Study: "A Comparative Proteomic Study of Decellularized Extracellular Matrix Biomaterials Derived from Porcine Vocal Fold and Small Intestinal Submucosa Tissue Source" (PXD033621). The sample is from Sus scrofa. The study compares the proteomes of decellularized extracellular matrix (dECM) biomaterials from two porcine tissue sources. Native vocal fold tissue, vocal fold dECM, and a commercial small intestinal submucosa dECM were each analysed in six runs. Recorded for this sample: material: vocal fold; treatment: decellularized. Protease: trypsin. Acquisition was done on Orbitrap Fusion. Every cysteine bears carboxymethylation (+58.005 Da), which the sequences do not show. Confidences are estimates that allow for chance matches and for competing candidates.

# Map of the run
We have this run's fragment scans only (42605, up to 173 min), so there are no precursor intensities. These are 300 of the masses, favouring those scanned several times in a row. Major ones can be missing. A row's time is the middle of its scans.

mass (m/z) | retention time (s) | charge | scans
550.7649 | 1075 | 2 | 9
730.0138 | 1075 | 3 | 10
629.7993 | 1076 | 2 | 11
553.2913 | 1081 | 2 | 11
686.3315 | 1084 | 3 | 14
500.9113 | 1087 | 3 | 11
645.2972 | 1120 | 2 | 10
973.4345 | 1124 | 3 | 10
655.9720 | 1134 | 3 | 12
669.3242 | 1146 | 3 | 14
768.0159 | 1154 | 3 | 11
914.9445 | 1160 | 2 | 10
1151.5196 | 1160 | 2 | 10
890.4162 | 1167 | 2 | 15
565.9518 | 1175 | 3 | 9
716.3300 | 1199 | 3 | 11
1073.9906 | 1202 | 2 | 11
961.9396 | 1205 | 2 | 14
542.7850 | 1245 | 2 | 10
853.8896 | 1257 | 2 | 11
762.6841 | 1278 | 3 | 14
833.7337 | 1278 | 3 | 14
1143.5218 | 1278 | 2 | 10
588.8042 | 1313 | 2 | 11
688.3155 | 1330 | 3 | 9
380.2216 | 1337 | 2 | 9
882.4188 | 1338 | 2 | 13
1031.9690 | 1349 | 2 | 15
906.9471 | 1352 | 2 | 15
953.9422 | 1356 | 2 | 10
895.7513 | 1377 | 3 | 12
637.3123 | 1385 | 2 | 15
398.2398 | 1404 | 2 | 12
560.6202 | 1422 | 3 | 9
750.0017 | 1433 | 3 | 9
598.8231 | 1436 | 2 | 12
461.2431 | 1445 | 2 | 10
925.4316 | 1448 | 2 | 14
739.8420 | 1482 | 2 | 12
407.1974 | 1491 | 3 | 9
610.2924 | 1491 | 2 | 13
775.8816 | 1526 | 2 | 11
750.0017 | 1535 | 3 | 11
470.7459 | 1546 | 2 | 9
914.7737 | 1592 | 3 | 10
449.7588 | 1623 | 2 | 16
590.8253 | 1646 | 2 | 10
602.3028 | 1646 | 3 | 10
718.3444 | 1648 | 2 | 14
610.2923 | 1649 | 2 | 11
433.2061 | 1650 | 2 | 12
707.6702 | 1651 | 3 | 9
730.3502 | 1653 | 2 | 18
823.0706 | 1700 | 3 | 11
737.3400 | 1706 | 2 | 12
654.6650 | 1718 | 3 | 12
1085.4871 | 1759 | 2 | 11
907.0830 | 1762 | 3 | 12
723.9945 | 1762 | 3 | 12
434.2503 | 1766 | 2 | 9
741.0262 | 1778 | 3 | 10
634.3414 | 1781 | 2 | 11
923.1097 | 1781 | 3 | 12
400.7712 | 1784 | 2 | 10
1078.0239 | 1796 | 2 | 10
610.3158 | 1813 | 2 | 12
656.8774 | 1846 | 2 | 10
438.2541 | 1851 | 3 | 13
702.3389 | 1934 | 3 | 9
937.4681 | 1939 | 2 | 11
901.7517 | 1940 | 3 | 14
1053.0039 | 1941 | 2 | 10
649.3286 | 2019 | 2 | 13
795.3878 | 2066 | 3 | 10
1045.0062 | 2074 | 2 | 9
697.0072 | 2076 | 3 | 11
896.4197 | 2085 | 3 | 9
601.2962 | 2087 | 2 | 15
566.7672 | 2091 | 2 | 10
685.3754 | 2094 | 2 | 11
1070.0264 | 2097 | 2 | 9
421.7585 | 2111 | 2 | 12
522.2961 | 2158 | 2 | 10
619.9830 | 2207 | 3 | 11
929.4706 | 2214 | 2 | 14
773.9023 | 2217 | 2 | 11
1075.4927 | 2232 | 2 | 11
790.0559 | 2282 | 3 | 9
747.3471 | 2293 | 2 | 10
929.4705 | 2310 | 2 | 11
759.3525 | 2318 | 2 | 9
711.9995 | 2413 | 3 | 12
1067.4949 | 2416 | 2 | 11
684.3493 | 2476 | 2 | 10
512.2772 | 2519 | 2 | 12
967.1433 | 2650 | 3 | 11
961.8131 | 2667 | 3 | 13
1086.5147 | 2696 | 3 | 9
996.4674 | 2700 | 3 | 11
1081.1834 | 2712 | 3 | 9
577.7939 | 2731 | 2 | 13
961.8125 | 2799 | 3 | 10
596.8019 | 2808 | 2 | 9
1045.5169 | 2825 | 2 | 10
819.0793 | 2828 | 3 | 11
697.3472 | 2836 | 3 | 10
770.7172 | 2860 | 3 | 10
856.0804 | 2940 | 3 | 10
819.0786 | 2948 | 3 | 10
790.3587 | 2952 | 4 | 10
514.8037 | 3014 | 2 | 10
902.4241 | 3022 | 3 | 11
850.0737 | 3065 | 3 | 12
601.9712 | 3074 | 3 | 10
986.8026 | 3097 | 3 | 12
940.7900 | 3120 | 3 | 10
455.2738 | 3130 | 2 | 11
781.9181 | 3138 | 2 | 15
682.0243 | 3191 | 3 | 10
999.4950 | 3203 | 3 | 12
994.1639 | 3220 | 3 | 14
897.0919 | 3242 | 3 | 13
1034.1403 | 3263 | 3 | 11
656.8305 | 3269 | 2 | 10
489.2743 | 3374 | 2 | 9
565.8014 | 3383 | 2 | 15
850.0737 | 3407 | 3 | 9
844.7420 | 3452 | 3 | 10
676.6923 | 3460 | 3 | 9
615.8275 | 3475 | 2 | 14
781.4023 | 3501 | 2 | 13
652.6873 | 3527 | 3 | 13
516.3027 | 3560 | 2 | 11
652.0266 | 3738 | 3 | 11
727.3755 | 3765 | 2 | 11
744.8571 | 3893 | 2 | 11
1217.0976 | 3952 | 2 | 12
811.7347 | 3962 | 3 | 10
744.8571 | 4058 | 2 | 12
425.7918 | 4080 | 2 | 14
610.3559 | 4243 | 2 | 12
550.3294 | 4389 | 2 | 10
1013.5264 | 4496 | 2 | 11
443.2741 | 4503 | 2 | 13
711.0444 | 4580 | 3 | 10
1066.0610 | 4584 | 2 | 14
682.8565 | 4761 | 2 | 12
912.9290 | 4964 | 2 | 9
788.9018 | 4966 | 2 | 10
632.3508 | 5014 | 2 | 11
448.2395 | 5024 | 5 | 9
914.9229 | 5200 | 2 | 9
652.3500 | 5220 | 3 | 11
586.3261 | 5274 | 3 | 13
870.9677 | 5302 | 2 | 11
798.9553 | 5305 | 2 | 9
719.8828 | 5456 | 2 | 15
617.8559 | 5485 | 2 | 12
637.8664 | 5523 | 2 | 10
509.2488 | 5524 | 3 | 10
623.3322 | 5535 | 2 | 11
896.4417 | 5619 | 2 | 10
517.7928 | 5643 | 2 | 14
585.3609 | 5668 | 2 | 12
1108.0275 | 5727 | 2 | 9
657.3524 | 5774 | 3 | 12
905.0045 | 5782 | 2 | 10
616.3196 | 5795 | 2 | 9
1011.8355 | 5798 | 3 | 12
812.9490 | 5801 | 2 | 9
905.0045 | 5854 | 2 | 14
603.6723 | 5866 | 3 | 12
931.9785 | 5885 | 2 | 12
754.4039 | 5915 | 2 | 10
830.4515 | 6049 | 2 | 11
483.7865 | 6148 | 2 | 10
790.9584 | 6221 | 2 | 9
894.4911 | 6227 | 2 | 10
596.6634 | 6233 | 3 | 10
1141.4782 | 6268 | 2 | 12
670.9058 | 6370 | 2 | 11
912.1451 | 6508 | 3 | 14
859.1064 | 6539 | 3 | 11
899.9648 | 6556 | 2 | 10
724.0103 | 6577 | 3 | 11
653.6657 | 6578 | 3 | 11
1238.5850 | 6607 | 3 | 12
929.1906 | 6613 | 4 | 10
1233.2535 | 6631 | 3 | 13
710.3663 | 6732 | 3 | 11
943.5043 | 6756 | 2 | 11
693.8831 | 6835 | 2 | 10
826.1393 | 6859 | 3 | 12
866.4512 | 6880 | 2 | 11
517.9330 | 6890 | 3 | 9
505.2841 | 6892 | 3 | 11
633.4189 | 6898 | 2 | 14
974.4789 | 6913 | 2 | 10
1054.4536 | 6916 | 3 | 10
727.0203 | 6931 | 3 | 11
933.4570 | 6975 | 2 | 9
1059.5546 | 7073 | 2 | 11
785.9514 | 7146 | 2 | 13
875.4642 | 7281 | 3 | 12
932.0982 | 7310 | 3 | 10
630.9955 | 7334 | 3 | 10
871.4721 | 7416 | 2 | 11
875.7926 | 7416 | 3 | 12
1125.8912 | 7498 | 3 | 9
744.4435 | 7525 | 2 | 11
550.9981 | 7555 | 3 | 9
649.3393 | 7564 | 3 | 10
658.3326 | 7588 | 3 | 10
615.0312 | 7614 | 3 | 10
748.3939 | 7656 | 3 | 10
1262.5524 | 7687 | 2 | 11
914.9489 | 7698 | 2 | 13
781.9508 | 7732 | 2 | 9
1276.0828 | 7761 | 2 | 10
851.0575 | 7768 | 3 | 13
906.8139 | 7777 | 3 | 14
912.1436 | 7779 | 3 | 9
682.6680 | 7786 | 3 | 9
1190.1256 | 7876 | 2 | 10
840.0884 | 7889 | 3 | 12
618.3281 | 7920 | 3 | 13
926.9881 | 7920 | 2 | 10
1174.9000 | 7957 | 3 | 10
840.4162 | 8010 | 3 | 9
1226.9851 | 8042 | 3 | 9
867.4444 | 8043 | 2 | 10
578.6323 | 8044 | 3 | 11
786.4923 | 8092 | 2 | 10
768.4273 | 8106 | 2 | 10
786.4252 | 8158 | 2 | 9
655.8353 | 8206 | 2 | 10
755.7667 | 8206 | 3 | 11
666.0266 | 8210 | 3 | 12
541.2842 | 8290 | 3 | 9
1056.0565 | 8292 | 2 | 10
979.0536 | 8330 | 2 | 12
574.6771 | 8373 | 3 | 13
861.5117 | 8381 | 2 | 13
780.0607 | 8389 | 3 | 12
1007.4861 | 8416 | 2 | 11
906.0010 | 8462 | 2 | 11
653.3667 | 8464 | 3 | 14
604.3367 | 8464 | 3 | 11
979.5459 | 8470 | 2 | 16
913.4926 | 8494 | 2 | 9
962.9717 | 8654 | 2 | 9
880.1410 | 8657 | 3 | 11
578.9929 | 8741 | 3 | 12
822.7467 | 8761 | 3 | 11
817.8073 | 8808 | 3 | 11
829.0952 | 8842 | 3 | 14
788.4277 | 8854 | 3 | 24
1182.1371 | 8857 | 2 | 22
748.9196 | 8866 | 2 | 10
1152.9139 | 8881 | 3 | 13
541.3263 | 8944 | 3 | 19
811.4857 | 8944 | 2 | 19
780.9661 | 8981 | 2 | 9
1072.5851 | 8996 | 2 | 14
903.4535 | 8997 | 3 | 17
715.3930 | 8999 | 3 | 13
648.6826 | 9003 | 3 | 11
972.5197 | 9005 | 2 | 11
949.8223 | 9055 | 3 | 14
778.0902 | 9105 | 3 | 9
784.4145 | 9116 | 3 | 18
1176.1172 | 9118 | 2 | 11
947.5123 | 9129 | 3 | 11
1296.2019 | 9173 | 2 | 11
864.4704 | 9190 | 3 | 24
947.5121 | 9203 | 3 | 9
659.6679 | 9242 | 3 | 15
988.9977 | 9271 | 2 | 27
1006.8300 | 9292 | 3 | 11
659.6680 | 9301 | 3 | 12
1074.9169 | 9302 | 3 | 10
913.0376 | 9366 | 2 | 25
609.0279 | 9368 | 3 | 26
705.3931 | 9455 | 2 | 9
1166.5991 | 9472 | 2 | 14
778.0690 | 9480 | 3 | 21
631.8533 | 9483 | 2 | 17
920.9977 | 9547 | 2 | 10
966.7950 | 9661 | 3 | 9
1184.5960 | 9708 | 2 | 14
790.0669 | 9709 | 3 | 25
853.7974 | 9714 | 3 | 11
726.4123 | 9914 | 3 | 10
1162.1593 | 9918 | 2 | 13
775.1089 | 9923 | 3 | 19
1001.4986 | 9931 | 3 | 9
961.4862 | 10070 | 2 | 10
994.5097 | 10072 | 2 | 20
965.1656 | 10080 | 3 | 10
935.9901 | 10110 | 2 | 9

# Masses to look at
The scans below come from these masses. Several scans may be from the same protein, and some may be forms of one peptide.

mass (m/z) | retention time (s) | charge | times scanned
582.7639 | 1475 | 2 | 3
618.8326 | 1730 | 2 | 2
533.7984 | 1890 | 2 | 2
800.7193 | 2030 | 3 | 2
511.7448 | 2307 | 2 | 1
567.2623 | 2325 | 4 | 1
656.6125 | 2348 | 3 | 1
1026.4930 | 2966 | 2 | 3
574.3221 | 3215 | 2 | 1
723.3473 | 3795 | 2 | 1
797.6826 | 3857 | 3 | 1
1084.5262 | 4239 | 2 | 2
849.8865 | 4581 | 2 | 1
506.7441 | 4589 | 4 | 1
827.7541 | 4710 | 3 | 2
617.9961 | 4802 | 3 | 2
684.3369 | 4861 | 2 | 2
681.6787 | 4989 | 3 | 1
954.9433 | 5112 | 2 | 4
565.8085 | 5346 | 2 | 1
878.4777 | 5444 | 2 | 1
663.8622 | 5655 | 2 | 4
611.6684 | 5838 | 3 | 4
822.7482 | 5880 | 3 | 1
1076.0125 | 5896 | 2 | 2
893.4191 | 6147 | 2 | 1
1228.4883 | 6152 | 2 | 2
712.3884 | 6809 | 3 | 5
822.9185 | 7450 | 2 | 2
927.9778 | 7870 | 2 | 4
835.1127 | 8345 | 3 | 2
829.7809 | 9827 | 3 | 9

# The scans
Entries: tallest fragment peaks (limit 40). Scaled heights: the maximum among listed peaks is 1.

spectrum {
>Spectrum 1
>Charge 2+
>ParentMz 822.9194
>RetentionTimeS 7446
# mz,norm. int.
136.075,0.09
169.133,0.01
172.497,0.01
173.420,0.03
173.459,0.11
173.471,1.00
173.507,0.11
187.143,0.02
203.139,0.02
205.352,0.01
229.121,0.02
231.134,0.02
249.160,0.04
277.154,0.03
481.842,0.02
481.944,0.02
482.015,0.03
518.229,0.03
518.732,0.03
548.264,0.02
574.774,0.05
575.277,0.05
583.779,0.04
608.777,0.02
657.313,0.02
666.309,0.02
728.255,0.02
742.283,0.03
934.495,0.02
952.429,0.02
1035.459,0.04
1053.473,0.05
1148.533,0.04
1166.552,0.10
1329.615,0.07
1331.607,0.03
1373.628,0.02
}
Best candidate: ALGSDHCPITLYLAL, good
Fragment annotation:
| m/z | ion |
|---|---|
| 136.075 | imm. Y |
| 203.139 | y2+ |
| 518.229 | b10-H2O++ |
| 518.732 | b10-H2O++ 13C |
| 574.774 | b11-H2O++ |
| 575.277 | b11-H2O++ 13C |
| 583.779 | b11++ |
| 742.283 | b7+ |
| 952.429 | b9+ |
| 1035.459 | b10-H2O+ |
| 1053.473 | b10+ |
| 1148.533 | b11-H2O+ |
| 1166.552 | b11+ |
| 1329.615 | b12+ |

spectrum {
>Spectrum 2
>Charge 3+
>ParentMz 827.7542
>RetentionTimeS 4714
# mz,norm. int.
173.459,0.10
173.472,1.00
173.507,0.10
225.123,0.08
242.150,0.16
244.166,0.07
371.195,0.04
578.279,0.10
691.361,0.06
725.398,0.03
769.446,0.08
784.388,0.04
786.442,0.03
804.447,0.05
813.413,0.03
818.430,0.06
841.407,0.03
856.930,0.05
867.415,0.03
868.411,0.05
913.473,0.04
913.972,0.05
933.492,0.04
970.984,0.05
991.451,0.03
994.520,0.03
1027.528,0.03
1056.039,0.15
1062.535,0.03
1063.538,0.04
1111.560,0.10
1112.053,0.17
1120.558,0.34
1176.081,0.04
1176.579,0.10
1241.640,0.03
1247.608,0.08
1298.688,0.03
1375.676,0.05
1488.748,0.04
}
Best candidate: LQEGLDISHLQGQEELLSSQEK, firm
Fragment annotation:
| m/z | ion |
|---|---|
| 225.123 | b2-NH3+ |
| 242.150 | b2+ |
| 371.195 | b3+ |
| 578.279 | y5+ |
| 691.361 | y6+ |
| 786.442 | y7-H2O+ |
| 804.447 | y7+ |
| 813.413 | y14++ |
| 856.930 | y15++ |
| 913.473 | y16++ |
| 913.972 | y16++ 13C |
| 933.492 | y8+ |
| 970.984 | y17++ |
| 1027.528 | y18++ |
| 1056.039 | y19++ |
| 1062.535 | y9+ |
| 1063.538 | y9+ 13C |
| 1111.560 | y20-H2O++ |
| 1112.053 | y20-NH3++ |
| 1120.558 | y20++ |
| 1176.081 | y21-NH3++ |
| 1176.579 | y21-NH3++ 13C |
| 1247.608 | y11+ |
| 1375.676 | y12+ |
| 1488.748 | y13+ |

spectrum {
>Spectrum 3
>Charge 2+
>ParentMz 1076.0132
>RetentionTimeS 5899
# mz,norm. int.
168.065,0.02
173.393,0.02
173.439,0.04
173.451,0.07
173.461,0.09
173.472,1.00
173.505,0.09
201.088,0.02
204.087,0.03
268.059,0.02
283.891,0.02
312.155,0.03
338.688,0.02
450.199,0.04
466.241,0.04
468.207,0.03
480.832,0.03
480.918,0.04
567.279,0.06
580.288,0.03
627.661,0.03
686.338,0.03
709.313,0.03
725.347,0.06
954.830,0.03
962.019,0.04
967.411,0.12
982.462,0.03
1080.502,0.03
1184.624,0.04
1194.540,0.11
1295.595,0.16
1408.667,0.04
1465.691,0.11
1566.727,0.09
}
Best candidate: (-17.03)-QLSSSVTGLTNIEEENYQR, firm
Fragment annotation:
| m/z | ion |
|---|---|
| 312.155 | b3+ |
| 466.241 | y3+ |
| 468.207 | b5-H2O+ |
| 567.279 | b6-H2O+ |
| 580.288 | y4+ |
| 686.338 | b7+ |
| 709.313 | y5+ |
| 725.347 | b8-H2O+ |
| 967.411 | y7+ |
| 1080.502 | y8+ |
| 1184.624 | b12+ |
| 1194.540 | y9+ |
| 1295.595 | y10+ |
| 1408.667 | y11+ |
| 1465.691 | y12+ |
| 1566.727 | y13+ |

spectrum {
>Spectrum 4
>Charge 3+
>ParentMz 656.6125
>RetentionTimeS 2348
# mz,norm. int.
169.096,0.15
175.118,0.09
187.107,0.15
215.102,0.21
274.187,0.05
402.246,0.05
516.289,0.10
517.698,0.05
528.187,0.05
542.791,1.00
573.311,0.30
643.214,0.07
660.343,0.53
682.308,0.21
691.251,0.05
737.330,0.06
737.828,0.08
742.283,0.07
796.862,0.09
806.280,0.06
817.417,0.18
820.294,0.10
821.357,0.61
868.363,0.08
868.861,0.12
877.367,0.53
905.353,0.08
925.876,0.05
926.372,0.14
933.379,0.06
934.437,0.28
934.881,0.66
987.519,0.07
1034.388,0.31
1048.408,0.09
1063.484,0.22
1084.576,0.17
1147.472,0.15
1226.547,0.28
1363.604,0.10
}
Best candidate: VDCTQHYELCSGNQVR, firm
Fragment annotation:
| m/z | ion |
|---|---|
| 175.118 | y1+ |
| 187.107 | a2+ |
| 215.102 | b2+ |
| 274.187 | y2+ |
| 402.246 | y3+ |
| 516.289 | y4+ |
| 517.698 | b8++ |
| 528.187 | internal CTQH |
| 573.311 | y5+ |
| 660.343 | y6+ |
| 682.308 | y11++ |
| 737.330 | y12-H2O++ |
| 737.828 | y12-NH3++ |
| 742.283 | b6+ |
| 796.862 | y13++ |
| 821.357 | y7+ |
| 868.363 | y14-H2O++ |
| 868.861 | y14-NH3++ |
| 877.367 | y14++ |
| 905.353 | b7+ |
| 925.876 | y15-H2O++ |
| 926.372 | y15-NH3++ |
| 934.437 | y8+ |
| 934.881 | y15++ |
| 1034.388 | b8+ |
| 1063.484 | y9+ |
| 1147.472 | b9+ |
| 1226.547 | y10+ |
| 1363.604 | y11+ |

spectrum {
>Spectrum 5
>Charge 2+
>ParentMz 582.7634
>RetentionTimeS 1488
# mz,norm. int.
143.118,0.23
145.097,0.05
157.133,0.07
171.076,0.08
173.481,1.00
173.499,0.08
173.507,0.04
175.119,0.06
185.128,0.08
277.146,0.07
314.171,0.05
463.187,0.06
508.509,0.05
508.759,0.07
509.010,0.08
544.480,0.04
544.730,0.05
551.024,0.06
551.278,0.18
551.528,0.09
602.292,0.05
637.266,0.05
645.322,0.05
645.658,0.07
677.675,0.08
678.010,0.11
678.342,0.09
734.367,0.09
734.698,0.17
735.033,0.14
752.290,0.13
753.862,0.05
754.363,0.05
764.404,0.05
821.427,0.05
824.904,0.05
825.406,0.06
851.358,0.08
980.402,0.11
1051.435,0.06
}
Best candidate: IAEVDCTAER, firm
Fragment annotation:
| m/z | ion |
|---|---|
| 157.133 | a2+ |
| 175.119 | y1+ |
| 185.128 | b2+ |
| 314.171 | b3+ |
| 637.266 | y5+ |
| 752.290 | y6+ |
| 851.358 | y7+ |
| 980.402 | y8+ |
| 1051.435 | y9+ |

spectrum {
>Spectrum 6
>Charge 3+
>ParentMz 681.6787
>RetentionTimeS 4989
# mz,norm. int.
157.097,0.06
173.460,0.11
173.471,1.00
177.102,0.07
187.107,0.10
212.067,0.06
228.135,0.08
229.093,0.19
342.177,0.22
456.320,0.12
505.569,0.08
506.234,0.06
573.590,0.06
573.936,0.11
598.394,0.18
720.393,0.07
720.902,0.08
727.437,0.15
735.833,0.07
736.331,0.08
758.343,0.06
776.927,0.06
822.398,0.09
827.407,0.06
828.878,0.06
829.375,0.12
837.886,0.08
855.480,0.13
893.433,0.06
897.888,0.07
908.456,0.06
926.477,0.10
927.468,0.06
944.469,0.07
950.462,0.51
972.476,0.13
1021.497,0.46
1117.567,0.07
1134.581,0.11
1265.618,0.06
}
Best candidate: VGADLSHVFCTQEAAPVIK, good
Fragment annotation:
| m/z | ion |
|---|---|
| 157.097 | b2+ |
| 228.135 | b3+ |
| 456.320 | y4+ |
| 598.394 | y6+ |
| 727.437 | y7+ |
| 908.456 | y16++ |
| 926.477 | b9+ |
| 972.476 | y18++ |
| 1117.567 | y10+ |

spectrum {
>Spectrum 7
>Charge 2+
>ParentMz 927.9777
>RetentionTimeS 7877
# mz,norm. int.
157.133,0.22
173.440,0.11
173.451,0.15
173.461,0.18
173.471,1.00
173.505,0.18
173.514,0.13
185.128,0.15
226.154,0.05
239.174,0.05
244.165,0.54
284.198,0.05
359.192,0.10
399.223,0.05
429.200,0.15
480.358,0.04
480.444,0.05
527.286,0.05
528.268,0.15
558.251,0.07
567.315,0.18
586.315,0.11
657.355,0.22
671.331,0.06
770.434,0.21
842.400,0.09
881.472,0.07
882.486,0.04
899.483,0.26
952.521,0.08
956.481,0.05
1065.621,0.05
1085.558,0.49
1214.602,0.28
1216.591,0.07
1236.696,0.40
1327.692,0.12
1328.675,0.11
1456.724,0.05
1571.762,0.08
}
Best candidate: ALVDELEWEIAQVDPK, firm
Fragment annotation:
| m/z | ion |
|---|---|
| 157.133 | a2+ |
| 185.128 | b2+ |
| 226.154 | y2-H2O+ |
| 244.165 | y2+ |
| 284.198 | b3+ |
| 359.192 | y3+ |
| 399.223 | b4+ |
| 528.268 | b5+ |
| 586.315 | y5+ |
| 657.355 | y6+ |
| 770.434 | y7+ |
| 881.472 | y8-H2O+ |
| 899.483 | y8+ |
| 956.481 | b8+ |
| 1085.558 | y9+ |
| 1214.602 | y10+ |
| 1327.692 | y11+ |
| 1456.724 | y12+ |
| 1571.762 | y13+ |

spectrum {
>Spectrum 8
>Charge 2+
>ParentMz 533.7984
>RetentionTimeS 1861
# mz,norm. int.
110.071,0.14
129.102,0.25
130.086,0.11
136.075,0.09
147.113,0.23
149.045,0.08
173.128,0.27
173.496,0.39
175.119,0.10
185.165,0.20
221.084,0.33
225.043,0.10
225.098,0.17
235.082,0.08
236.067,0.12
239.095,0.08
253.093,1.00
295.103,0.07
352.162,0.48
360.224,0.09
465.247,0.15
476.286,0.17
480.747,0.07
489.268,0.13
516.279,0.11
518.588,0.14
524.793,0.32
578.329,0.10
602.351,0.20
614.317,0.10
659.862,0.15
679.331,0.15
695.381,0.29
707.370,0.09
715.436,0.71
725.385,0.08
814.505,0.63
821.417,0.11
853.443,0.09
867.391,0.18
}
Best candidate: DHVLLENVK, firm
Fragment annotation:
| m/z | ion |
|---|---|
| 110.071 | imm. H |
| 129.102 | y1-H2O+ |
| 130.086 | y1-NH3+ |
| 147.113 | y1+ |
| 225.098 | a2+ |
| 235.082 | b2-H2O+ |
| 253.093 | b2+ |
| 352.162 | b3+ |
| 360.224 | y3+ |
| 465.247 | b4+ |
| 476.286 | y8++ |
| 489.268 | y4+ |
| 524.793 | precursor-H2O++ |
| 578.329 | b5+ |
| 602.351 | y5+ |
| 707.370 | b6+ |
| 715.436 | y6+ |
| 814.505 | y7+ |
| 821.417 | b7+ |

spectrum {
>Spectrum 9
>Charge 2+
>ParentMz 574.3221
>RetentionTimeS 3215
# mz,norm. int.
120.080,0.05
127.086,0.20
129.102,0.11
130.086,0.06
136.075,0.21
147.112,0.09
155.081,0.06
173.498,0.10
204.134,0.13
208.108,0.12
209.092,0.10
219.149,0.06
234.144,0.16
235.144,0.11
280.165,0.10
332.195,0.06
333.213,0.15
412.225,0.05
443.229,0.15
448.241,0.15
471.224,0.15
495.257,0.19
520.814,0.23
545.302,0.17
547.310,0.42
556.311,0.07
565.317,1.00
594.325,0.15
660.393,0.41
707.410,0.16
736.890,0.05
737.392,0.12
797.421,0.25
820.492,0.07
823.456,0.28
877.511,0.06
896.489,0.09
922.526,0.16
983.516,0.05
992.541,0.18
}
Best candidate: QPVYIVDVSK, firm
Fragment annotation:
| m/z | ion |
|---|---|
| 129.102 | y1-H2O+ |
| 130.086 | y1-NH3+ |
| 136.075 | imm. Y |
| 147.112 | y1+ |
| 208.108 | b2-H2O+ |
| 209.092 | b2-NH3+ |
| 234.144 | y2+ |
| 333.213 | y3+ |
| 448.241 | y4+ |
| 471.224 | b4-NH3+ |
| 547.310 | y5+ |
| 565.317 | precursor-H2O++ |
| 660.393 | y6+ |
| 797.421 | b7-H2O+ |
| 823.456 | y7+ |
| 896.489 | b8-H2O+ |
| 922.526 | y8+ |
| 983.516 | b9-H2O+ |

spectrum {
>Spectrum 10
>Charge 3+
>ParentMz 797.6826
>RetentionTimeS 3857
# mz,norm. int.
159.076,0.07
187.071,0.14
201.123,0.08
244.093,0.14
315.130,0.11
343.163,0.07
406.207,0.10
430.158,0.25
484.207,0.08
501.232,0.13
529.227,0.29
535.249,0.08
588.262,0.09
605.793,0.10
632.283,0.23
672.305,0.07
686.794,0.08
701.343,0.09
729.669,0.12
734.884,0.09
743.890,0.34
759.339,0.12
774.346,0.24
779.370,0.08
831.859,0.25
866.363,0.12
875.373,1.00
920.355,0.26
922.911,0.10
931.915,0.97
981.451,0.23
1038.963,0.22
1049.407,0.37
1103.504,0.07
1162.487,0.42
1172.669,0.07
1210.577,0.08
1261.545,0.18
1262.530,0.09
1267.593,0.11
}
Best candidate: GEQDVISDGTQVLECSHEGSSR, firm
Fragment annotation:
| m/z | ion |
|---|---|
| 159.076 | a2+ |
| 187.071 | b2+ |
| 201.123 | internal IS |
| 244.093 | internal QD |
| 315.130 | b3+ |
| 343.163 | internal QDV |
| 406.207 | y4+ |
| 430.158 | b4+ |
| 501.232 | a5+ |
| 529.227 | b5+ |
| 535.249 | y5+ |
| 672.305 | y6+ |
| 686.794 | y12-NH3++ |
| 759.339 | y7+ |
| 774.346 | y14++ |
| 831.859 | y15++ |
| 866.363 | y16-H2O++ |
| 875.373 | y16++ |
| 920.355 | y8+ |
| 922.911 | y17-H2O++ |
| 931.915 | y17++ |
| 981.451 | y18++ |
| 1038.963 | y19++ |
| 1049.407 | y9+ |
| 1162.487 | y10+ |
| 1261.545 | y11+ |

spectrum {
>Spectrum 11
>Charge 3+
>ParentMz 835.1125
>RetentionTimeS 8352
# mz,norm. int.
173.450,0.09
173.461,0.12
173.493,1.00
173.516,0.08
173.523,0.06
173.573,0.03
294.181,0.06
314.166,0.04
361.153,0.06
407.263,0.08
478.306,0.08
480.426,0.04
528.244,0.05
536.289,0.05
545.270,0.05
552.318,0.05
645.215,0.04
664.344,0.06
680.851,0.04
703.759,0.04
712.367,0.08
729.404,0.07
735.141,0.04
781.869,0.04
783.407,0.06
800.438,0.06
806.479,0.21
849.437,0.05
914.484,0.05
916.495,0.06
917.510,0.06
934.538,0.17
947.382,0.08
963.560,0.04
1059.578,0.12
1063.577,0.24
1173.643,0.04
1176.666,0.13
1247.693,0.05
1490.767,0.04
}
Best candidate: VNM(+15.99)IAALANVDQALEQGSALALFK, firm
Fragment annotation:
| m/z | ion |
|---|---|
| 294.181 | y2+ |
| 361.153 | b3+ |
| 407.263 | y3+ |
| 478.306 | y4+ |
| 528.244 | b5-NH3+ |
| 545.270 | b5+ |
| 552.318 | b6-CH4SO+ |
| 712.367 | b7-NH3+ |
| 729.404 | b7+ |
| 783.407 | b8-NH3+ |
| 800.438 | b8+ |
| 806.479 | y8+ |
| 914.484 | b9+ |
| 917.510 | y9-NH3+ |
| 934.538 | y9+ |
| 1063.577 | y10+ |
| 1176.666 | y11+ |
| 1247.693 | y12+ |
| 1490.767 | y14+ |

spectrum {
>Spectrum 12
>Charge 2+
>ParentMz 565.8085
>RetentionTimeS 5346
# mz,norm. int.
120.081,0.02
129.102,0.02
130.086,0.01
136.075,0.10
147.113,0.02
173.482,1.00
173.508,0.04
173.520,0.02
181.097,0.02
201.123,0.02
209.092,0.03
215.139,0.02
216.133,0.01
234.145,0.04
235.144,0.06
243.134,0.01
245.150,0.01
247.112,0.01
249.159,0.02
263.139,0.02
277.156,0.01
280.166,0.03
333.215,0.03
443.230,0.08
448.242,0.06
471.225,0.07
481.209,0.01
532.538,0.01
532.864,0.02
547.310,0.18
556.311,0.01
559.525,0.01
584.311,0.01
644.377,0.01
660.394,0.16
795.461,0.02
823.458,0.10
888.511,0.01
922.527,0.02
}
Compared with scan 9, this peptide measures about 17.03 Da lighter. Recurring here: that scan's y1+, y2+, y3+, y4+, y5+, y6+, y7+ and y8+.
Best candidate: (-17.03)-QPVYIVDVSK, firm
Fragment annotation:
| m/z | ion |
|---|---|
| 129.102 | y1-H2O+ |
| 130.086 | y1-NH3+ |
| 136.075 | imm. Y |
| 147.113 | y1+ |
| 181.097 | a2+ |
| 209.092 | b2+ |
| 216.133 | y2-H2O+ |
| 234.145 | y2+ |
| 280.166 | a3+ |
| 333.215 | y3+ |
| 443.230 | a4+ |
| 448.242 | y4+ |
| 471.225 | b4+ |
| 547.310 | y5+ |
| 556.311 | a5+ |
| 584.311 | b5+ |
| 660.394 | y6+ |
| 823.458 | y7+ |
| 922.527 | y8+ |

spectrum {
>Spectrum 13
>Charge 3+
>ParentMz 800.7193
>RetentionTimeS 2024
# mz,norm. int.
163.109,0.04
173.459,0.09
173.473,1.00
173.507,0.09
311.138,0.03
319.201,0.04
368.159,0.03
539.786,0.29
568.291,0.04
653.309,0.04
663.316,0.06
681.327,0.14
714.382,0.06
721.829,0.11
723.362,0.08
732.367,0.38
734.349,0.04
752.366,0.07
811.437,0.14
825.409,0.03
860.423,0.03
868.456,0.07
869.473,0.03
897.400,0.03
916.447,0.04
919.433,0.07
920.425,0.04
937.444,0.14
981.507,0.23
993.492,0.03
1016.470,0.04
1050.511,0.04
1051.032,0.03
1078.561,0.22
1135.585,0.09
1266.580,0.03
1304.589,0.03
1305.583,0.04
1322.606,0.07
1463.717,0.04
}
Best candidate: unidentified

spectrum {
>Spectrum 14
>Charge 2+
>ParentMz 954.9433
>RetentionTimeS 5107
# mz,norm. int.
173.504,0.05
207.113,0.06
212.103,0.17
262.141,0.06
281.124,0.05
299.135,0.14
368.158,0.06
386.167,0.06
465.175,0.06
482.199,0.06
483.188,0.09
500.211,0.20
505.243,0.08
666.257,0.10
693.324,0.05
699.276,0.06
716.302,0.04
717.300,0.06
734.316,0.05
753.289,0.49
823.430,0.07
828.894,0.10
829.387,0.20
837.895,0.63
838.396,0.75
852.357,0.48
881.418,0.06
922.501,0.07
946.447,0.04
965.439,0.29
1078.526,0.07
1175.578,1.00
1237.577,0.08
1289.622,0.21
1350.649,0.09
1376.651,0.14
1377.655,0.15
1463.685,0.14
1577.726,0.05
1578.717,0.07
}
Best candidate: FSPNSSNPIIVSCGWDK, firm
Fragment annotation:
| m/z | ion |
|---|---|
| 207.113 | a2+ |
| 212.103 | internal PN |
| 262.141 | y2+ |
| 281.124 | internal SPN-H2O |
| 299.135 | internal SPN |
| 386.167 | internal SPNS |
| 500.211 | internal PNSSN |
| 505.243 | y4+ |
| 666.257 | y5+ |
| 716.302 | b7-H2O+ |
| 734.316 | b7+ |
| 753.289 | y6+ |
| 828.894 | y15-H2O++ |
| 829.387 | y15-NH3++ |
| 837.895 | y15++ |
| 838.396 | y15++ 13C |
| 852.357 | y7+ |
| 881.418 | y16++ |
| 965.439 | y8+ |
| 1078.526 | y9+ |
| 1175.578 | y10+ |
| 1289.622 | y11+ |
| 1376.651 | y12+ |
| 1377.655 | y12+ 13C |
| 1463.685 | y13+ |
| 1577.726 | y14+ |
| 1578.717 | y14+ 13C |

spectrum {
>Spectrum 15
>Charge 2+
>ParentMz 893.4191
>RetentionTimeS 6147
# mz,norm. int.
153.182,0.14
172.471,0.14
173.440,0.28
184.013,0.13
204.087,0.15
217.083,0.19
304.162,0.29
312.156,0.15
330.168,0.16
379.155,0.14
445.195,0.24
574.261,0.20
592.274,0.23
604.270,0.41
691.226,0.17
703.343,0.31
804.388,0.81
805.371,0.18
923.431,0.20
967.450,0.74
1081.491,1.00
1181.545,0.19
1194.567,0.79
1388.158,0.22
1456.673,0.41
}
Best candidate: DTIDFLNYTVNADER, firm
Fragment annotation:
| m/z | ion |
|---|---|
| 217.083 | b2+ |
| 304.162 | y2+ |
| 312.156 | b3-H2O+ |
| 330.168 | b3+ |
| 445.195 | b4+ |
| 574.261 | b5-H2O+ |
| 604.270 | y5+ |
| 703.343 | y6+ |
| 804.388 | y7+ |
| 967.450 | y8+ |
| 1081.491 | y9+ |
| 1194.567 | y10+ |
| 1456.673 | y12+ |

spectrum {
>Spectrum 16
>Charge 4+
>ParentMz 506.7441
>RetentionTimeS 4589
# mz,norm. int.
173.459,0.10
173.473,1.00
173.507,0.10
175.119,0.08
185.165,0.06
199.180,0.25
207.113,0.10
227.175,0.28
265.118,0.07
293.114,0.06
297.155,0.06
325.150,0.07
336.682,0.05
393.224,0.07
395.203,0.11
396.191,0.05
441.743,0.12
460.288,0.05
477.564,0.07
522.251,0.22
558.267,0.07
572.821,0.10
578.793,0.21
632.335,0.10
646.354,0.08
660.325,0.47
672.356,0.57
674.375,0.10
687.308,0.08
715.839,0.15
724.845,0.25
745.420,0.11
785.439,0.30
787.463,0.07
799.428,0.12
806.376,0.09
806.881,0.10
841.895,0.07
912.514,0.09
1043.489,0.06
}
Best candidate: QNVAYEYLCHLEEAKR, firm
Fragment annotation:
| m/z | ion |
|---|---|
| 175.119 | y1+ |
| 325.150 | b3-NH3+ |
| 395.203 | b4-H2O+ |
| 396.191 | b4-NH3+ |
| 441.743 | y7++ |
| 522.251 | y8++ |
| 558.267 | b5-H2O+ |
| 578.793 | y9++ |
| 632.335 | y5+ |
| 660.325 | y10++ |
| 687.308 | b6-H2O+ |
| 715.839 | y11-H2O++ |
| 724.845 | y11++ |
| 745.420 | y6+ |
| 806.376 | y12++ |
| 806.881 | y12++ 13C |
| 841.895 | y13++ |
| 1043.489 | y8+ |

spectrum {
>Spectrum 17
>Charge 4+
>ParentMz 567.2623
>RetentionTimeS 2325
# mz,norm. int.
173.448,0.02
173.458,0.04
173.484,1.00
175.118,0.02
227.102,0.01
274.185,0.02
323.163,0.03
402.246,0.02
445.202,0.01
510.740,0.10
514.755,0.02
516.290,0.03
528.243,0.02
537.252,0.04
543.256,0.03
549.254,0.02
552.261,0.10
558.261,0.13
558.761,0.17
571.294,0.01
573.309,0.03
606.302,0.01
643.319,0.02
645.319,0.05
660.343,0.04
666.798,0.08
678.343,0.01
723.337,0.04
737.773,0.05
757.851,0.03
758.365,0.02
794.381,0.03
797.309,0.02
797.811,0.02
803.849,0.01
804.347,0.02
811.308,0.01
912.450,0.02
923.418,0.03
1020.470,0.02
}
Relative to scan 4, the neutral mass is about 298.20 Da heavier. The peaks in common include that scan's y1+, y2+, y3+, y4+, y5+ and y6+. Moved by the same mass, divided by the ion's charge: that scan's b8++ to 666.798 (b11++ here).
Best candidate: IGKVDCTQHYELCSGNQVR, good
Fragment annotation:
| m/z | ion |
|---|---|
| 175.118 | y1+ |
| 274.185 | y2+ |
| 402.246 | y3+ |
| 516.290 | y4+ |
| 573.309 | y5+ |
| 643.319 | y6-NH3+ |
| 660.343 | y6+ |
| 666.798 | b11++ |
| 723.337 | b12++ |
| 803.849 | b13++ |
| 804.347 | b13++ 13C |

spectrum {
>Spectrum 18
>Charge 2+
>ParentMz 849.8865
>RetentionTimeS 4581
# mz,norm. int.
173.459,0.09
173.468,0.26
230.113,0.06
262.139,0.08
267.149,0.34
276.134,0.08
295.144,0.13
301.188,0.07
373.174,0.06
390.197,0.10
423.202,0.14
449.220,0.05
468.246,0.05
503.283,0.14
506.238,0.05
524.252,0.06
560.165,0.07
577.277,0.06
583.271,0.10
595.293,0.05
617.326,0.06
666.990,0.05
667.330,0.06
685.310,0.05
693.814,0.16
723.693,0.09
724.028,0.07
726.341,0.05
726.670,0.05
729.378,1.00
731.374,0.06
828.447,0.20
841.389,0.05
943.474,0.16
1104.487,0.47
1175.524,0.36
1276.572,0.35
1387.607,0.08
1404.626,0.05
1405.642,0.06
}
Best candidate: FFQTACDVPELQDK, firm
Fragment annotation:
| m/z | ion |
|---|---|
| 230.113 | internal QT |
| 262.139 | y2+ |
| 267.149 | a2+ |
| 276.134 | internal FQ |
| 295.144 | b2+ |
| 373.174 | y3-NH3+ |
| 390.197 | y3+ |
| 423.202 | b3+ |
| 468.246 | internal PELQ |
| 503.283 | y4+ |
| 506.238 | b4-H2O+ |
| 524.252 | b4+ |
| 577.277 | b5-H2O+ |
| 583.271 | internal PELQD |
| 595.293 | b5+ |
| 693.814 | y12-H2O++ |
| 729.378 | y6+ |
| 828.447 | y7+ |
| 943.474 | y8+ |
| 1104.487 | y9+ |
| 1175.524 | y10+ |
| 1276.572 | y11+ |
| 1387.607 | y12-NH3+ |
| 1404.626 | y12+ |
| 1405.642 | y12+ 13C |

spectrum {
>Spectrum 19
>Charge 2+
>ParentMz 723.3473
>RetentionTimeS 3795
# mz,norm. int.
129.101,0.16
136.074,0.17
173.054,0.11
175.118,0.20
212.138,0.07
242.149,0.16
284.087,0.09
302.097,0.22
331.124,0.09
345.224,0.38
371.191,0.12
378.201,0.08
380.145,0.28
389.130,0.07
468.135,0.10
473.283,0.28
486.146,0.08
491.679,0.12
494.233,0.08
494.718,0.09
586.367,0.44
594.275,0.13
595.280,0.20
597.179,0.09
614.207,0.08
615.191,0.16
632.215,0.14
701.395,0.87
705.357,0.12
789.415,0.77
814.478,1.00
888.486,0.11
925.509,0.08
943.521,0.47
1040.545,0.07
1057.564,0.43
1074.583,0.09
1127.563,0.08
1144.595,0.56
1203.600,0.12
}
Best candidate: N(+0.98)GESNELDLQGIR, firm
Fragment annotation:
| m/z | ion |
|---|---|
| 173.054 | b2+ |
| 175.118 | y1+ |
| 242.149 | internal LQ |
| 284.087 | b3-H2O+ |
| 302.097 | b3+ |
| 331.124 | internal ESN |
| 345.224 | y3+ |
| 389.130 | b4+ |
| 473.283 | y4+ |
| 486.146 | b5-NH3+ |
| 586.367 | y5+ |
| 614.207 | b6-H2O+ |
| 615.191 | b6-NH3+ |
| 632.215 | b6+ |
| 701.395 | y6+ |
| 814.478 | y7+ |
| 925.509 | y8-H2O+ |
| 943.521 | y8+ |
| 1040.545 | y9-NH3+ |
| 1057.564 | y9+ |
| 1127.563 | y10-NH3+ |
| 1144.595 | y10+ |

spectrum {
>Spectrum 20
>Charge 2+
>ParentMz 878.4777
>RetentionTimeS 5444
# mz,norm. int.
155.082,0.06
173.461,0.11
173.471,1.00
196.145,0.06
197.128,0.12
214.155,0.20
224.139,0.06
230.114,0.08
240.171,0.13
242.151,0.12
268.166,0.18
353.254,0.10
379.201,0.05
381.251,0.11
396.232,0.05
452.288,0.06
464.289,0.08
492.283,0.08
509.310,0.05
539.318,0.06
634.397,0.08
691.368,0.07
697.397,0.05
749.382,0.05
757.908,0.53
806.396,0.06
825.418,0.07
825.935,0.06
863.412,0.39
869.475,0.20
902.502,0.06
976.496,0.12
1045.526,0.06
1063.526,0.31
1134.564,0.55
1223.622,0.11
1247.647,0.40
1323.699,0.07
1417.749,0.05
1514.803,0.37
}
Best candidate: QLPGIIASIGDTNSEIK, firm
Fragment annotation:
| m/z | ion |
|---|---|
| 155.082 | internal PG |
| 214.155 | a2+ |
| 224.139 | b2-H2O+ |
| 242.151 | b2+ |
| 268.166 | internal LPG |
| 379.201 | b4-NH3+ |
| 381.251 | internal LPGI |
| 396.232 | b4+ |
| 452.288 | internal PGIIA |
| 492.283 | b5-NH3+ |
| 509.310 | b5+ |
| 539.318 | internal PGIIAS |
| 691.368 | y6+ |
| 757.908 | y15++ |
| 806.396 | y7+ |
| 863.412 | y8+ |
| 869.475 | precursor-H2O++ |
| 976.496 | y9+ |
| 1045.526 | y10-H2O+ |
| 1063.526 | y10+ |
| 1134.564 | y11+ |
| 1247.647 | y12+ |
| 1417.749 | y14+ |
| 1514.803 | y15+ |

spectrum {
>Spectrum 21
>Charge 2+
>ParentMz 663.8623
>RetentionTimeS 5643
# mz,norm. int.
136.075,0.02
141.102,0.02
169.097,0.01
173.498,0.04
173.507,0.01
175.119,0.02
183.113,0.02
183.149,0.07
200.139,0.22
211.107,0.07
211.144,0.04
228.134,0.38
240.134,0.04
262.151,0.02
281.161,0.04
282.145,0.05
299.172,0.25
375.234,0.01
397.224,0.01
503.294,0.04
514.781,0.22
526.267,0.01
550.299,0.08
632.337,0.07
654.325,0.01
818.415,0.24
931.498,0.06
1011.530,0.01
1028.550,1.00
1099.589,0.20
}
Best candidate: NLAPIWEQLSR, firm
Fragment annotation:
| m/z | ion |
|---|---|
| 141.102 | internal AP-CO |
| 169.097 | internal AP |
| 175.119 | y1+ |
| 183.149 | internal PI-CO |
| 200.139 | a2+ |
| 211.107 | b2-NH3+ |
| 211.144 | internal PI |
| 228.134 | b2+ |
| 262.151 | y2+ |
| 281.161 | b3-H2O+ |
| 282.145 | b3-NH3+ |
| 299.172 | b3+ |
| 375.234 | y3+ |
| 397.224 | internal PIW |
| 503.294 | y4+ |
| 514.781 | y8++ |
| 526.267 | internal PIWE |
| 550.299 | y9++ |
| 632.337 | y5+ |
| 654.325 | internal PIWEQ |
| 818.415 | y6+ |
| 931.498 | y7+ |
| 1011.530 | y8-NH3+ |
| 1028.550 | y8+ |
| 1099.589 | y9+ |

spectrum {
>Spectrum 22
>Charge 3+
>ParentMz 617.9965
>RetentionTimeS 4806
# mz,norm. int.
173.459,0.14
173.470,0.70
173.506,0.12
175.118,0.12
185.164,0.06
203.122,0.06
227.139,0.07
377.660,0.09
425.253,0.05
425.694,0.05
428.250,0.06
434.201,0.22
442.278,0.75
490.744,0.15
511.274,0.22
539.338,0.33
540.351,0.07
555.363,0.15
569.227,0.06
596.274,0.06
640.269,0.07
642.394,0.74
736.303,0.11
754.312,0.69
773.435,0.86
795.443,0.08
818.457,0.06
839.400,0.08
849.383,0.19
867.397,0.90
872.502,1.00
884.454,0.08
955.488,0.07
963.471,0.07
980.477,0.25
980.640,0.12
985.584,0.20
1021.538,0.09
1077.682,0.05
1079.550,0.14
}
Best candidate: EHSNTANIIVMSLPVAR, firm
Fragment annotation:
| m/z | ion |
|---|---|
| 175.118 | y1+ |
| 377.660 | b7++ |
| 425.253 | y4-NH3+ |
| 434.201 | b8++ |
| 442.278 | y4+ |
| 490.744 | b9++ |
| 555.363 | y5+ |
| 569.227 | b5+ |
| 640.269 | b6+ |
| 642.394 | y6+ |
| 736.303 | b7-H2O+ |
| 754.312 | b7+ |
| 773.435 | y7+ |
| 839.400 | a8+ |
| 849.383 | b8-H2O+ |
| 867.397 | b8+ |
| 872.502 | y8+ |
| 980.477 | b9+ |
| 985.584 | y9+ |
| 1079.550 | b10+ |

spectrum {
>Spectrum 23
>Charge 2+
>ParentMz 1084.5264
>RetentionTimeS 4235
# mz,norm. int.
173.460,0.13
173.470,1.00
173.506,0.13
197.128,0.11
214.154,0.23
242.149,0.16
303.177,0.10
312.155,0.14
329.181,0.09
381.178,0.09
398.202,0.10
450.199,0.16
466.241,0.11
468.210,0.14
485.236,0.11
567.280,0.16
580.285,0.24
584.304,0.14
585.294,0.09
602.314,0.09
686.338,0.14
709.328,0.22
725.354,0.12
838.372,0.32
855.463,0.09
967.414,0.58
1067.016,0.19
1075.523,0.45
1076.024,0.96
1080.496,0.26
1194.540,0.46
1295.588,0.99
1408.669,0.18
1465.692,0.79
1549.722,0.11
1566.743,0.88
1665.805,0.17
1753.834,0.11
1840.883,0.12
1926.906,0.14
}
Against scan 3, this peptide measures about 17.03 Da heavier. Recurring here: scan 3's y5+, y7+, y8+, y9+, y10+, y11+, y12+ and y13+. Moved by the same mass: that scan's b3+ to 329.181.
Best candidate: QLSSSVTGLTNIEEENYQR, firm
Fragment annotation:
| m/z | ion |
|---|---|
| 214.154 | a2+ |
| 242.149 | b2+ |
| 303.177 | y2+ |
| 312.155 | b3-NH3+ |
| 329.181 | b3+ |
| 398.202 | b4-H2O+ |
| 466.241 | y3+ |
| 485.236 | b5-H2O+ |
| 580.285 | y4+ |
| 584.304 | b6-H2O+ |
| 585.294 | b6-NH3+ |
| 602.314 | b6+ |
| 686.338 | b7-NH3+ |
| 709.328 | y5+ |
| 838.372 | y6+ |
| 855.463 | b9-H2O+ |
| 967.414 | y7+ |
| 1075.523 | precursor-H2O++ |
| 1076.024 | precursor-NH3++ |
| 1080.496 | y8+ |
| 1194.540 | y9+ |
| 1295.588 | y10+ |
| 1408.669 | y11+ |
| 1465.692 | y12+ |
| 1549.722 | y13-NH3+ |
| 1566.743 | y13+ |
| 1665.805 | y14+ |
| 1926.906 | y17+ |

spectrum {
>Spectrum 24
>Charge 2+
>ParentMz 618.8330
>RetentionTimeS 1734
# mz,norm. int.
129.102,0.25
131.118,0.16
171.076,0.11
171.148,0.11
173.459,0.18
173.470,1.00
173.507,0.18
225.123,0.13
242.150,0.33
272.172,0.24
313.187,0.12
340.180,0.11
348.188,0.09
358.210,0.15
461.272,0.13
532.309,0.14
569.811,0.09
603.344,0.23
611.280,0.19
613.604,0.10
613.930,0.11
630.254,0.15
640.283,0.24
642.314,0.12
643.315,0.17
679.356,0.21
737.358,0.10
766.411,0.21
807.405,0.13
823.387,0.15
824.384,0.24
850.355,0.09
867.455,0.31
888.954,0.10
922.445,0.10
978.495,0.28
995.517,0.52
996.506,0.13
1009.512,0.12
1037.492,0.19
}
Best candidate: LQQTYAALNSK, firm
Fragment annotation:
| m/z | ion |
|---|---|
| 129.102 | y1-H2O+ |
| 225.123 | b2-NH3+ |
| 242.150 | b2+ |
| 348.188 | y3+ |
| 461.272 | y4+ |
| 532.309 | y5+ |
| 603.344 | y6+ |
| 766.411 | y7+ |
| 867.455 | y8+ |
| 978.495 | y9-NH3+ |
| 995.517 | y9+ |

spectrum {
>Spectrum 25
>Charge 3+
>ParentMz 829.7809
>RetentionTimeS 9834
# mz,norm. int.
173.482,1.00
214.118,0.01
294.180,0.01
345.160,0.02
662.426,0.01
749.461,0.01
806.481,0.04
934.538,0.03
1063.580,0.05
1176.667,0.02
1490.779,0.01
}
Compared with scan 11, the neutral mass is about 15.99 Da lighter. The peaks in common include that scan's y2+, y8+, y9+, y10+, y11+ and y14+. Shifted by that mass: scan 11's b3+ to 345.160.
Best candidate: VNMIAALANVDQALEQGSALALFK, good
Fragment annotation:
| m/z | ion |
|---|---|
| 214.118 | b2+ |
| 294.180 | y2+ |
| 345.160 | b3+ |
| 662.426 | y6+ |
| 749.461 | y7+ |
| 806.481 | y8+ |
| 934.538 | y9+ |
| 1063.580 | y10+ |
| 1176.667 | y11+ |
| 1490.779 | y14+ |

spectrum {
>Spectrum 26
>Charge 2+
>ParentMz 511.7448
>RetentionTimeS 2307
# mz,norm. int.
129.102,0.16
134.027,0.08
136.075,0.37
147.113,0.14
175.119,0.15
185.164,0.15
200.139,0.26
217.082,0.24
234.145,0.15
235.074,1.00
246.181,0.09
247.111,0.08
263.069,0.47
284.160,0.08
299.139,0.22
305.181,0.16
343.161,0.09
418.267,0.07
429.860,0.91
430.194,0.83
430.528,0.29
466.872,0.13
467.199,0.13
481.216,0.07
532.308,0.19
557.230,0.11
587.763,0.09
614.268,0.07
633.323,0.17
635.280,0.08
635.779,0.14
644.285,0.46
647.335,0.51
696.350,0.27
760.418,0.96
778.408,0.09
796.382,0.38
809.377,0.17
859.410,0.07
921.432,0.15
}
Best candidate: TCLDNLASK, firm
Fragment annotation:
| m/z | ion |
|---|---|
| 129.102 | y1-H2O+ |
| 147.113 | y1+ |
| 234.145 | y2+ |
| 235.074 | a2+ |
| 263.069 | b2+ |
| 305.181 | y3+ |
| 343.161 | internal LDN |
| 418.267 | y4+ |
| 532.308 | y5+ |
| 647.335 | y6+ |
| 760.418 | y7+ |
| 921.432 | y8+ |

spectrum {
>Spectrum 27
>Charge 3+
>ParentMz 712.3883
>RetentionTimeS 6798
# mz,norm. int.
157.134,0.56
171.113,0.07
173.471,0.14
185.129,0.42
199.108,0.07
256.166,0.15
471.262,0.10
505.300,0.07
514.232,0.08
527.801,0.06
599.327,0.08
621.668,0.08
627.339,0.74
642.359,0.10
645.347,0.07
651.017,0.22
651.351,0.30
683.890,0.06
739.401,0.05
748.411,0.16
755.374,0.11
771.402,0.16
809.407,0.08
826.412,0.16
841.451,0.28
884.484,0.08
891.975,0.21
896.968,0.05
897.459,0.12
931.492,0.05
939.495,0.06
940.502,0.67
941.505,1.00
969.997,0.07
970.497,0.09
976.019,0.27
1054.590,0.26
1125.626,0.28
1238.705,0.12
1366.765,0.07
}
Best candidate: ALAPTWEQLALGLEHSATVK, firm
Fragment annotation:
| m/z | ion |
|---|---|
| 157.134 | a2+ |
| 171.113 | internal LG |
| 185.129 | b2+ |
| 199.108 | internal PT |
| 256.166 | b3+ |
| 471.262 | y9++ |
| 505.300 | y5+ |
| 514.232 | internal PTWE |
| 527.801 | y10++ |
| 627.339 | y17+++ |
| 642.359 | y6+ |
| 651.017 | y18+++ |
| 651.351 | y18+++ 13C |
| 683.890 | y13++ |
| 739.401 | y14-H2O++ |
| 748.411 | y14++ |
| 755.374 | internal PTWEQL |
| 771.402 | y7+ |
| 841.451 | y15++ |
| 884.484 | y8+ |
| 891.975 | y16++ |
| 931.492 | y17-H2O++ |
| 940.502 | y17++ |
| 941.505 | y9+ |
| 976.019 | y18++ |
| 1054.590 | y10+ |
| 1125.626 | y11+ |
| 1238.705 | y12+ |
| 1366.765 | y13+ |

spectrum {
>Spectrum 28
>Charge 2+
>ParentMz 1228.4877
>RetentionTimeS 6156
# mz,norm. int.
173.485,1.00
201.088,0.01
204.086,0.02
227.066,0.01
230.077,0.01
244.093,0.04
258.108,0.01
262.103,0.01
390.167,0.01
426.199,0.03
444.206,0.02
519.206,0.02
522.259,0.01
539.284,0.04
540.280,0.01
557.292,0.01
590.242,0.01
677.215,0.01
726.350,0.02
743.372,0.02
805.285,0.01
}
Best candidate: DNLTLWTSDSAGEECDAAEGAEN, good
Fragment annotation:
| m/z | ion |
|---|---|
| 230.077 | b2+ |
| 244.093 | y2-H2O+ |
| 262.103 | y2+ |
| 390.167 | y4+ |
| 426.199 | b4-H2O+ |
| 444.206 | b4+ |
| 519.206 | y5+ |
| 539.284 | b5-H2O+ |
| 557.292 | b5+ |
| 590.242 | y6+ |
| 726.350 | b6-NH3+ |
| 743.372 | b6+ |

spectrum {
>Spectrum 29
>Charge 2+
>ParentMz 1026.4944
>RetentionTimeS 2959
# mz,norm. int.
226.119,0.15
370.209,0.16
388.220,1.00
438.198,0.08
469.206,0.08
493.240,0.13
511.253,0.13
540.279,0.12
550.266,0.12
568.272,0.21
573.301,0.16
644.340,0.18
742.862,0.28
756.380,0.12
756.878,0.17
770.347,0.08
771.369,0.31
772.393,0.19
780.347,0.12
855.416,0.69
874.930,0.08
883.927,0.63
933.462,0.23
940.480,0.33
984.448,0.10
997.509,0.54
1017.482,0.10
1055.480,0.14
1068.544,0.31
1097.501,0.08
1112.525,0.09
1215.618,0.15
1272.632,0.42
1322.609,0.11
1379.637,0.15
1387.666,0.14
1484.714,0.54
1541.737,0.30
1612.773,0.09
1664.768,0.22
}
Best candidate: AAEAPAGGQHIEIPSSCISR, tentative
Fragment annotation:
| m/z | ion |
|---|---|
| 226.119 | internal PAG |
| 493.240 | b6-H2O+ |
| 511.253 | b6+ |
| 540.279 | a7+ |
| 550.266 | b7-H2O+ |
| 568.272 | b7+ |
| 742.862 | y13++ |
| 771.369 | y14++ |
| 855.416 | y16++ |
| 1017.482 | precursor-H2O++ |
| 1484.714 | y13+ |
| 1541.737 | y14+ |
| 1612.773 | y15+ |

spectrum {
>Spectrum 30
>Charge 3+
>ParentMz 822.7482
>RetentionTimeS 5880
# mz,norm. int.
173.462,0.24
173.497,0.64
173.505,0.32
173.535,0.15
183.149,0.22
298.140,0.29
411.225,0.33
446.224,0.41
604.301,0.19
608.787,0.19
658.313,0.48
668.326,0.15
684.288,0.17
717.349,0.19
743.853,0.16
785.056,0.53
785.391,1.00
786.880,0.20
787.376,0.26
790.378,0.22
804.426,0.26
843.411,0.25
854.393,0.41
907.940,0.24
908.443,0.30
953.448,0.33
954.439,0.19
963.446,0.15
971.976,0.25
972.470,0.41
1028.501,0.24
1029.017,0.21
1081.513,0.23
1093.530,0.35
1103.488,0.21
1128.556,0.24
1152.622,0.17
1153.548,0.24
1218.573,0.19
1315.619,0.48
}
Best candidate: LPAELQELSGLPHQYWSAPSDK, firm
Fragment annotation:
| m/z | ion |
|---|---|
| 183.149 | a2+ |
| 298.140 | internal PAE |
| 411.225 | b4+ |
| 446.224 | y4+ |
| 604.301 | y6+ |
| 658.313 | y11++ |
| 668.326 | internal PAELQE |
| 785.056 | y21+++ |
| 785.391 | y21+++ 13C |
| 786.880 | y14++ |
| 787.376 | y14++ 13C |
| 790.378 | y7+ |
| 843.411 | y15++ |
| 907.940 | y16++ |
| 908.443 | y16++ 13C |
| 953.448 | y8+ |
| 963.446 | y17-NH3++ |
| 971.976 | y17++ |
| 972.470 | y17++ 13C |
| 1028.501 | y18++ |
| 1081.513 | y9+ |
| 1128.556 | y20++ |
| 1218.573 | y10+ |
| 1315.619 | y11+ |

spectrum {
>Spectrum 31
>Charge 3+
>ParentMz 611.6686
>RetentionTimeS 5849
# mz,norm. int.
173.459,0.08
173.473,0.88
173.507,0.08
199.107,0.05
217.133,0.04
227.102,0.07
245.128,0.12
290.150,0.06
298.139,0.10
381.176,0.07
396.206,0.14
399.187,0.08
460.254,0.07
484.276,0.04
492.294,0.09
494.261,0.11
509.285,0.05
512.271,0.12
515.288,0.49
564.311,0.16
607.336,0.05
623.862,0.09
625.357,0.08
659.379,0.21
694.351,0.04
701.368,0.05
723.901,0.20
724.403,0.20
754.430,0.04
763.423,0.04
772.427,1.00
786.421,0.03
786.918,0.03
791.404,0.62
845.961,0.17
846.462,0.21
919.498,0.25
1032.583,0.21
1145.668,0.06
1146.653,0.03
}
Best candidate: AAFPEATIIKPSDIFGR, firm
Fragment annotation:
| m/z | ion |
|---|---|
| 199.107 | internal PE-CO |
| 217.133 | internal FP-CO |
| 227.102 | internal PE |
| 245.128 | internal FP |
| 290.150 | b3+ |
| 298.139 | internal PEA |
| 396.206 | y7++ |
| 399.187 | internal PEAT |
| 460.254 | y8++ |
| 492.294 | y4+ |
| 512.271 | internal PEATI |
| 515.288 | y14+++ |
| 564.311 | y15+++ |
| 623.862 | y11++ |
| 625.357 | internal PEATII |
| 659.379 | y12++ |
| 694.351 | y6+ |
| 723.901 | y13++ |
| 724.403 | y13++ 13C |
| 763.423 | y14-H2O++ |
| 772.427 | y14++ |
| 791.404 | y7+ |
| 845.961 | y15++ |
| 846.462 | y15++ 13C |
| 919.498 | y8+ |
| 1032.583 | y9+ |
| 1145.668 | y10+ |

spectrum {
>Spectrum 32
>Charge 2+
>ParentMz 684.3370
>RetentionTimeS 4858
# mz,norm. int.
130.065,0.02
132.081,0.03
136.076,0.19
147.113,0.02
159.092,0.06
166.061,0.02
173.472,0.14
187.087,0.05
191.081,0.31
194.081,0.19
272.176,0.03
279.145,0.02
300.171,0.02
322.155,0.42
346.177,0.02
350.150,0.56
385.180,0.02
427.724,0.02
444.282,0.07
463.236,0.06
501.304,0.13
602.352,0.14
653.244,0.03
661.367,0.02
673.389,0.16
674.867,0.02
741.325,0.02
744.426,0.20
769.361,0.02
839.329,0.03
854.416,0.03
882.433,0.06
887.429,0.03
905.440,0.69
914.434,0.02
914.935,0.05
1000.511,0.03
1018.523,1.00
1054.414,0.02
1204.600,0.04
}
Best candidate: YWLCAATGPSIK, firm
Fragment annotation:
| m/z | ion |
|---|---|
| 136.076 | imm. Y |
| 147.113 | y1+ |
| 159.092 | imm. W |
| 272.176 | internal WL-CO |
| 300.171 | internal WL |
| 322.155 | a2+ |
| 350.150 | b2+ |
| 444.282 | y4+ |
| 463.236 | b3+ |
| 501.304 | y5+ |
| 602.352 | y6+ |
| 673.389 | y7+ |
| 744.426 | y8+ |
| 887.429 | y9-H2O+ |
| 905.440 | y9+ |
| 1000.511 | y10-H2O+ |
| 1018.523 | y10+ |
| 1204.600 | y11+ |

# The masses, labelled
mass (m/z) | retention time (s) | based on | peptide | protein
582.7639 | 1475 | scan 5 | IAEVDCTAER | Thioredoxin domain-containing protein 5 (A0A8D1RMH6)
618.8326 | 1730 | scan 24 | LQQTYAALNSK | ZNF774
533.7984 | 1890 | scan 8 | DHVLLENVK | NAXD
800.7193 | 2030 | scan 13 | no label | -
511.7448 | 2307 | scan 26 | TCLDNLASK | ZNF774
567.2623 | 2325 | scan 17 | IGKVDCTQHYELCSGNQVR | Thioredoxin domain-containing protein 5 (A0A8D1RMH6)
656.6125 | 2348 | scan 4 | VDCTQHYELCSGNQVR | Thioredoxin domain-containing protein 5 (A0A8D1RMH6)
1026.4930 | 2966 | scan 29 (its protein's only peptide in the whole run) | AAEAPAGGQHIEIPSSCISR (uncertain) | PHD and RING finger domain-containing protein 1 (A0A4X1VY09), if the peptide is right (rests on one peptide)
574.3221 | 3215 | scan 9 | QPVYIVDVSK | NDUFA9
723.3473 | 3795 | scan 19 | N(+0.98)GESNELDLQGIR | CNPY2
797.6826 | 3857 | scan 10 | GEQDVISDGTQVLECSHEGSSR | NAXD
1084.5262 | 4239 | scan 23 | QLSSSVTGLTNIEEENYQR | ZNF774
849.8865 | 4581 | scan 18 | FFQTACDVPELQDK | ZNF774
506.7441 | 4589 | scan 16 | QNVAYEYLCHLEEAKR | ZNF774
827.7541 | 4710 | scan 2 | LQEGLDISHLQGQEELLSSQEK | SLC12A2
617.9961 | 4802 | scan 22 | EHSNTANIIVMSLPVAR | SLC12A2
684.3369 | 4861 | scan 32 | YWLCAATGPSIK | RACK1
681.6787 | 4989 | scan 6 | VGADLSHVFCTQEAAPVIK | NAXD
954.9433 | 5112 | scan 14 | FSPNSSNPIIVSCGWDK | RACK1
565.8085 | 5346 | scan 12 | (-17.03)-QPVYIVDVSK | NDUFA9
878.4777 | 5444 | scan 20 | QLPGIIASIGDTNSEIK | HNMT
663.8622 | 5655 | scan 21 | NLAPIWEQLSR | Thioredoxin domain-containing protein 5 (A0A8D1RMH6)
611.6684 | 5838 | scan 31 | AAFPEATIIKPSDIFGR | NDUFA9
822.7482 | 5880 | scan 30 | LPAELQELSGLPHQYWSAPSDK | APEX1
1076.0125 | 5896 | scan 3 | (-17.03)-QLSSSVTGLTNIEEENYQR | ZNF774
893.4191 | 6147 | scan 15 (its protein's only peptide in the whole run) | DTIDFLNYTVNADER | EPS8 (rests on one peptide)
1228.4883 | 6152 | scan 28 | DNLTLWTSDSAGEECDAAEGAEN | YWHAQ
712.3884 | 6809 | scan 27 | ALAPTWEQLALGLEHSATVK | Thioredoxin domain-containing protein 5 (A0A8D1RMH6)
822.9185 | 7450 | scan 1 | ALGSDHCPITLYLAL | APEX1
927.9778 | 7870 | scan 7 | ALVDELEWEIAQVDPK | CNPY2
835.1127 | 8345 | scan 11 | VNM(+15.99)IAALANVDQALEQGSALALFK | ZNF774
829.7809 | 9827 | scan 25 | VNMIAALANVDQALEQGSALALFK | ZNF774

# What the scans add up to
- Scans 1 and 30: 2 peptides of DNA-(apurinic or apyrimidinic site) endonuclease (APEX1, A0A8D0T387). These scans cover residues 130-151 and 378-392 of its 392 residues.
- Scans 2 and 22: 2 peptides of Solute carrier family 12 member 2 (SLC12A2, A0A8D1UYF1). These scans cover residues 912-933 and 1148-1164 of its 1202 residues.
- Scans 3, 11, 16, 18, 23, 24, 25 and 26: 6 peptides of Ras GTPase-activating-like protein IQGAP1 (ZNF774, A0A8D1QUC7). These scans cover residues 89-104, 355-378, 530-548, 1317-1330, 1558-1568 and 1585-1593 of its 1709 residues.
- Scans 4, 5, 17, 21 and 27: 5 peptides of Thioredoxin domain-containing protein 5 (A0A8D1RMH6). These scans cover residues 240-278, 373-383 and 394-403 of its 450 residues.
- Scans 6, 8 and 10: 3 peptides of ATP-dependent (S)-NAD(P)H-hydrate dehydratase (NAXD, A0A8D1IDM8). These scans cover residues 99-117, 157-165 and 247-268 of its 347 residues.
- Scans 7 and 19: 2 peptides of Canopy FGF signaling regulator 2 (CNPY2, A0A8D1D8B1). These scans cover residues 57-72 and 136-148 of its 206 residues.
- Scans 9, 12 and 31: 2 peptides of NADH dehydrogenase [ubiquinone] 1 alpha subcomplex subunit 9, mitochondrial (NDUFA9, A0A287AE88). These scans cover residues 193-209 and 238-247 of its 407 residues.
- Scans 14 and 32: 2 peptides of Small ribosomal subunit protein RACK1 (RACK1, P63246). These scans cover residues 156-172 and 246-257 of its 317 residues.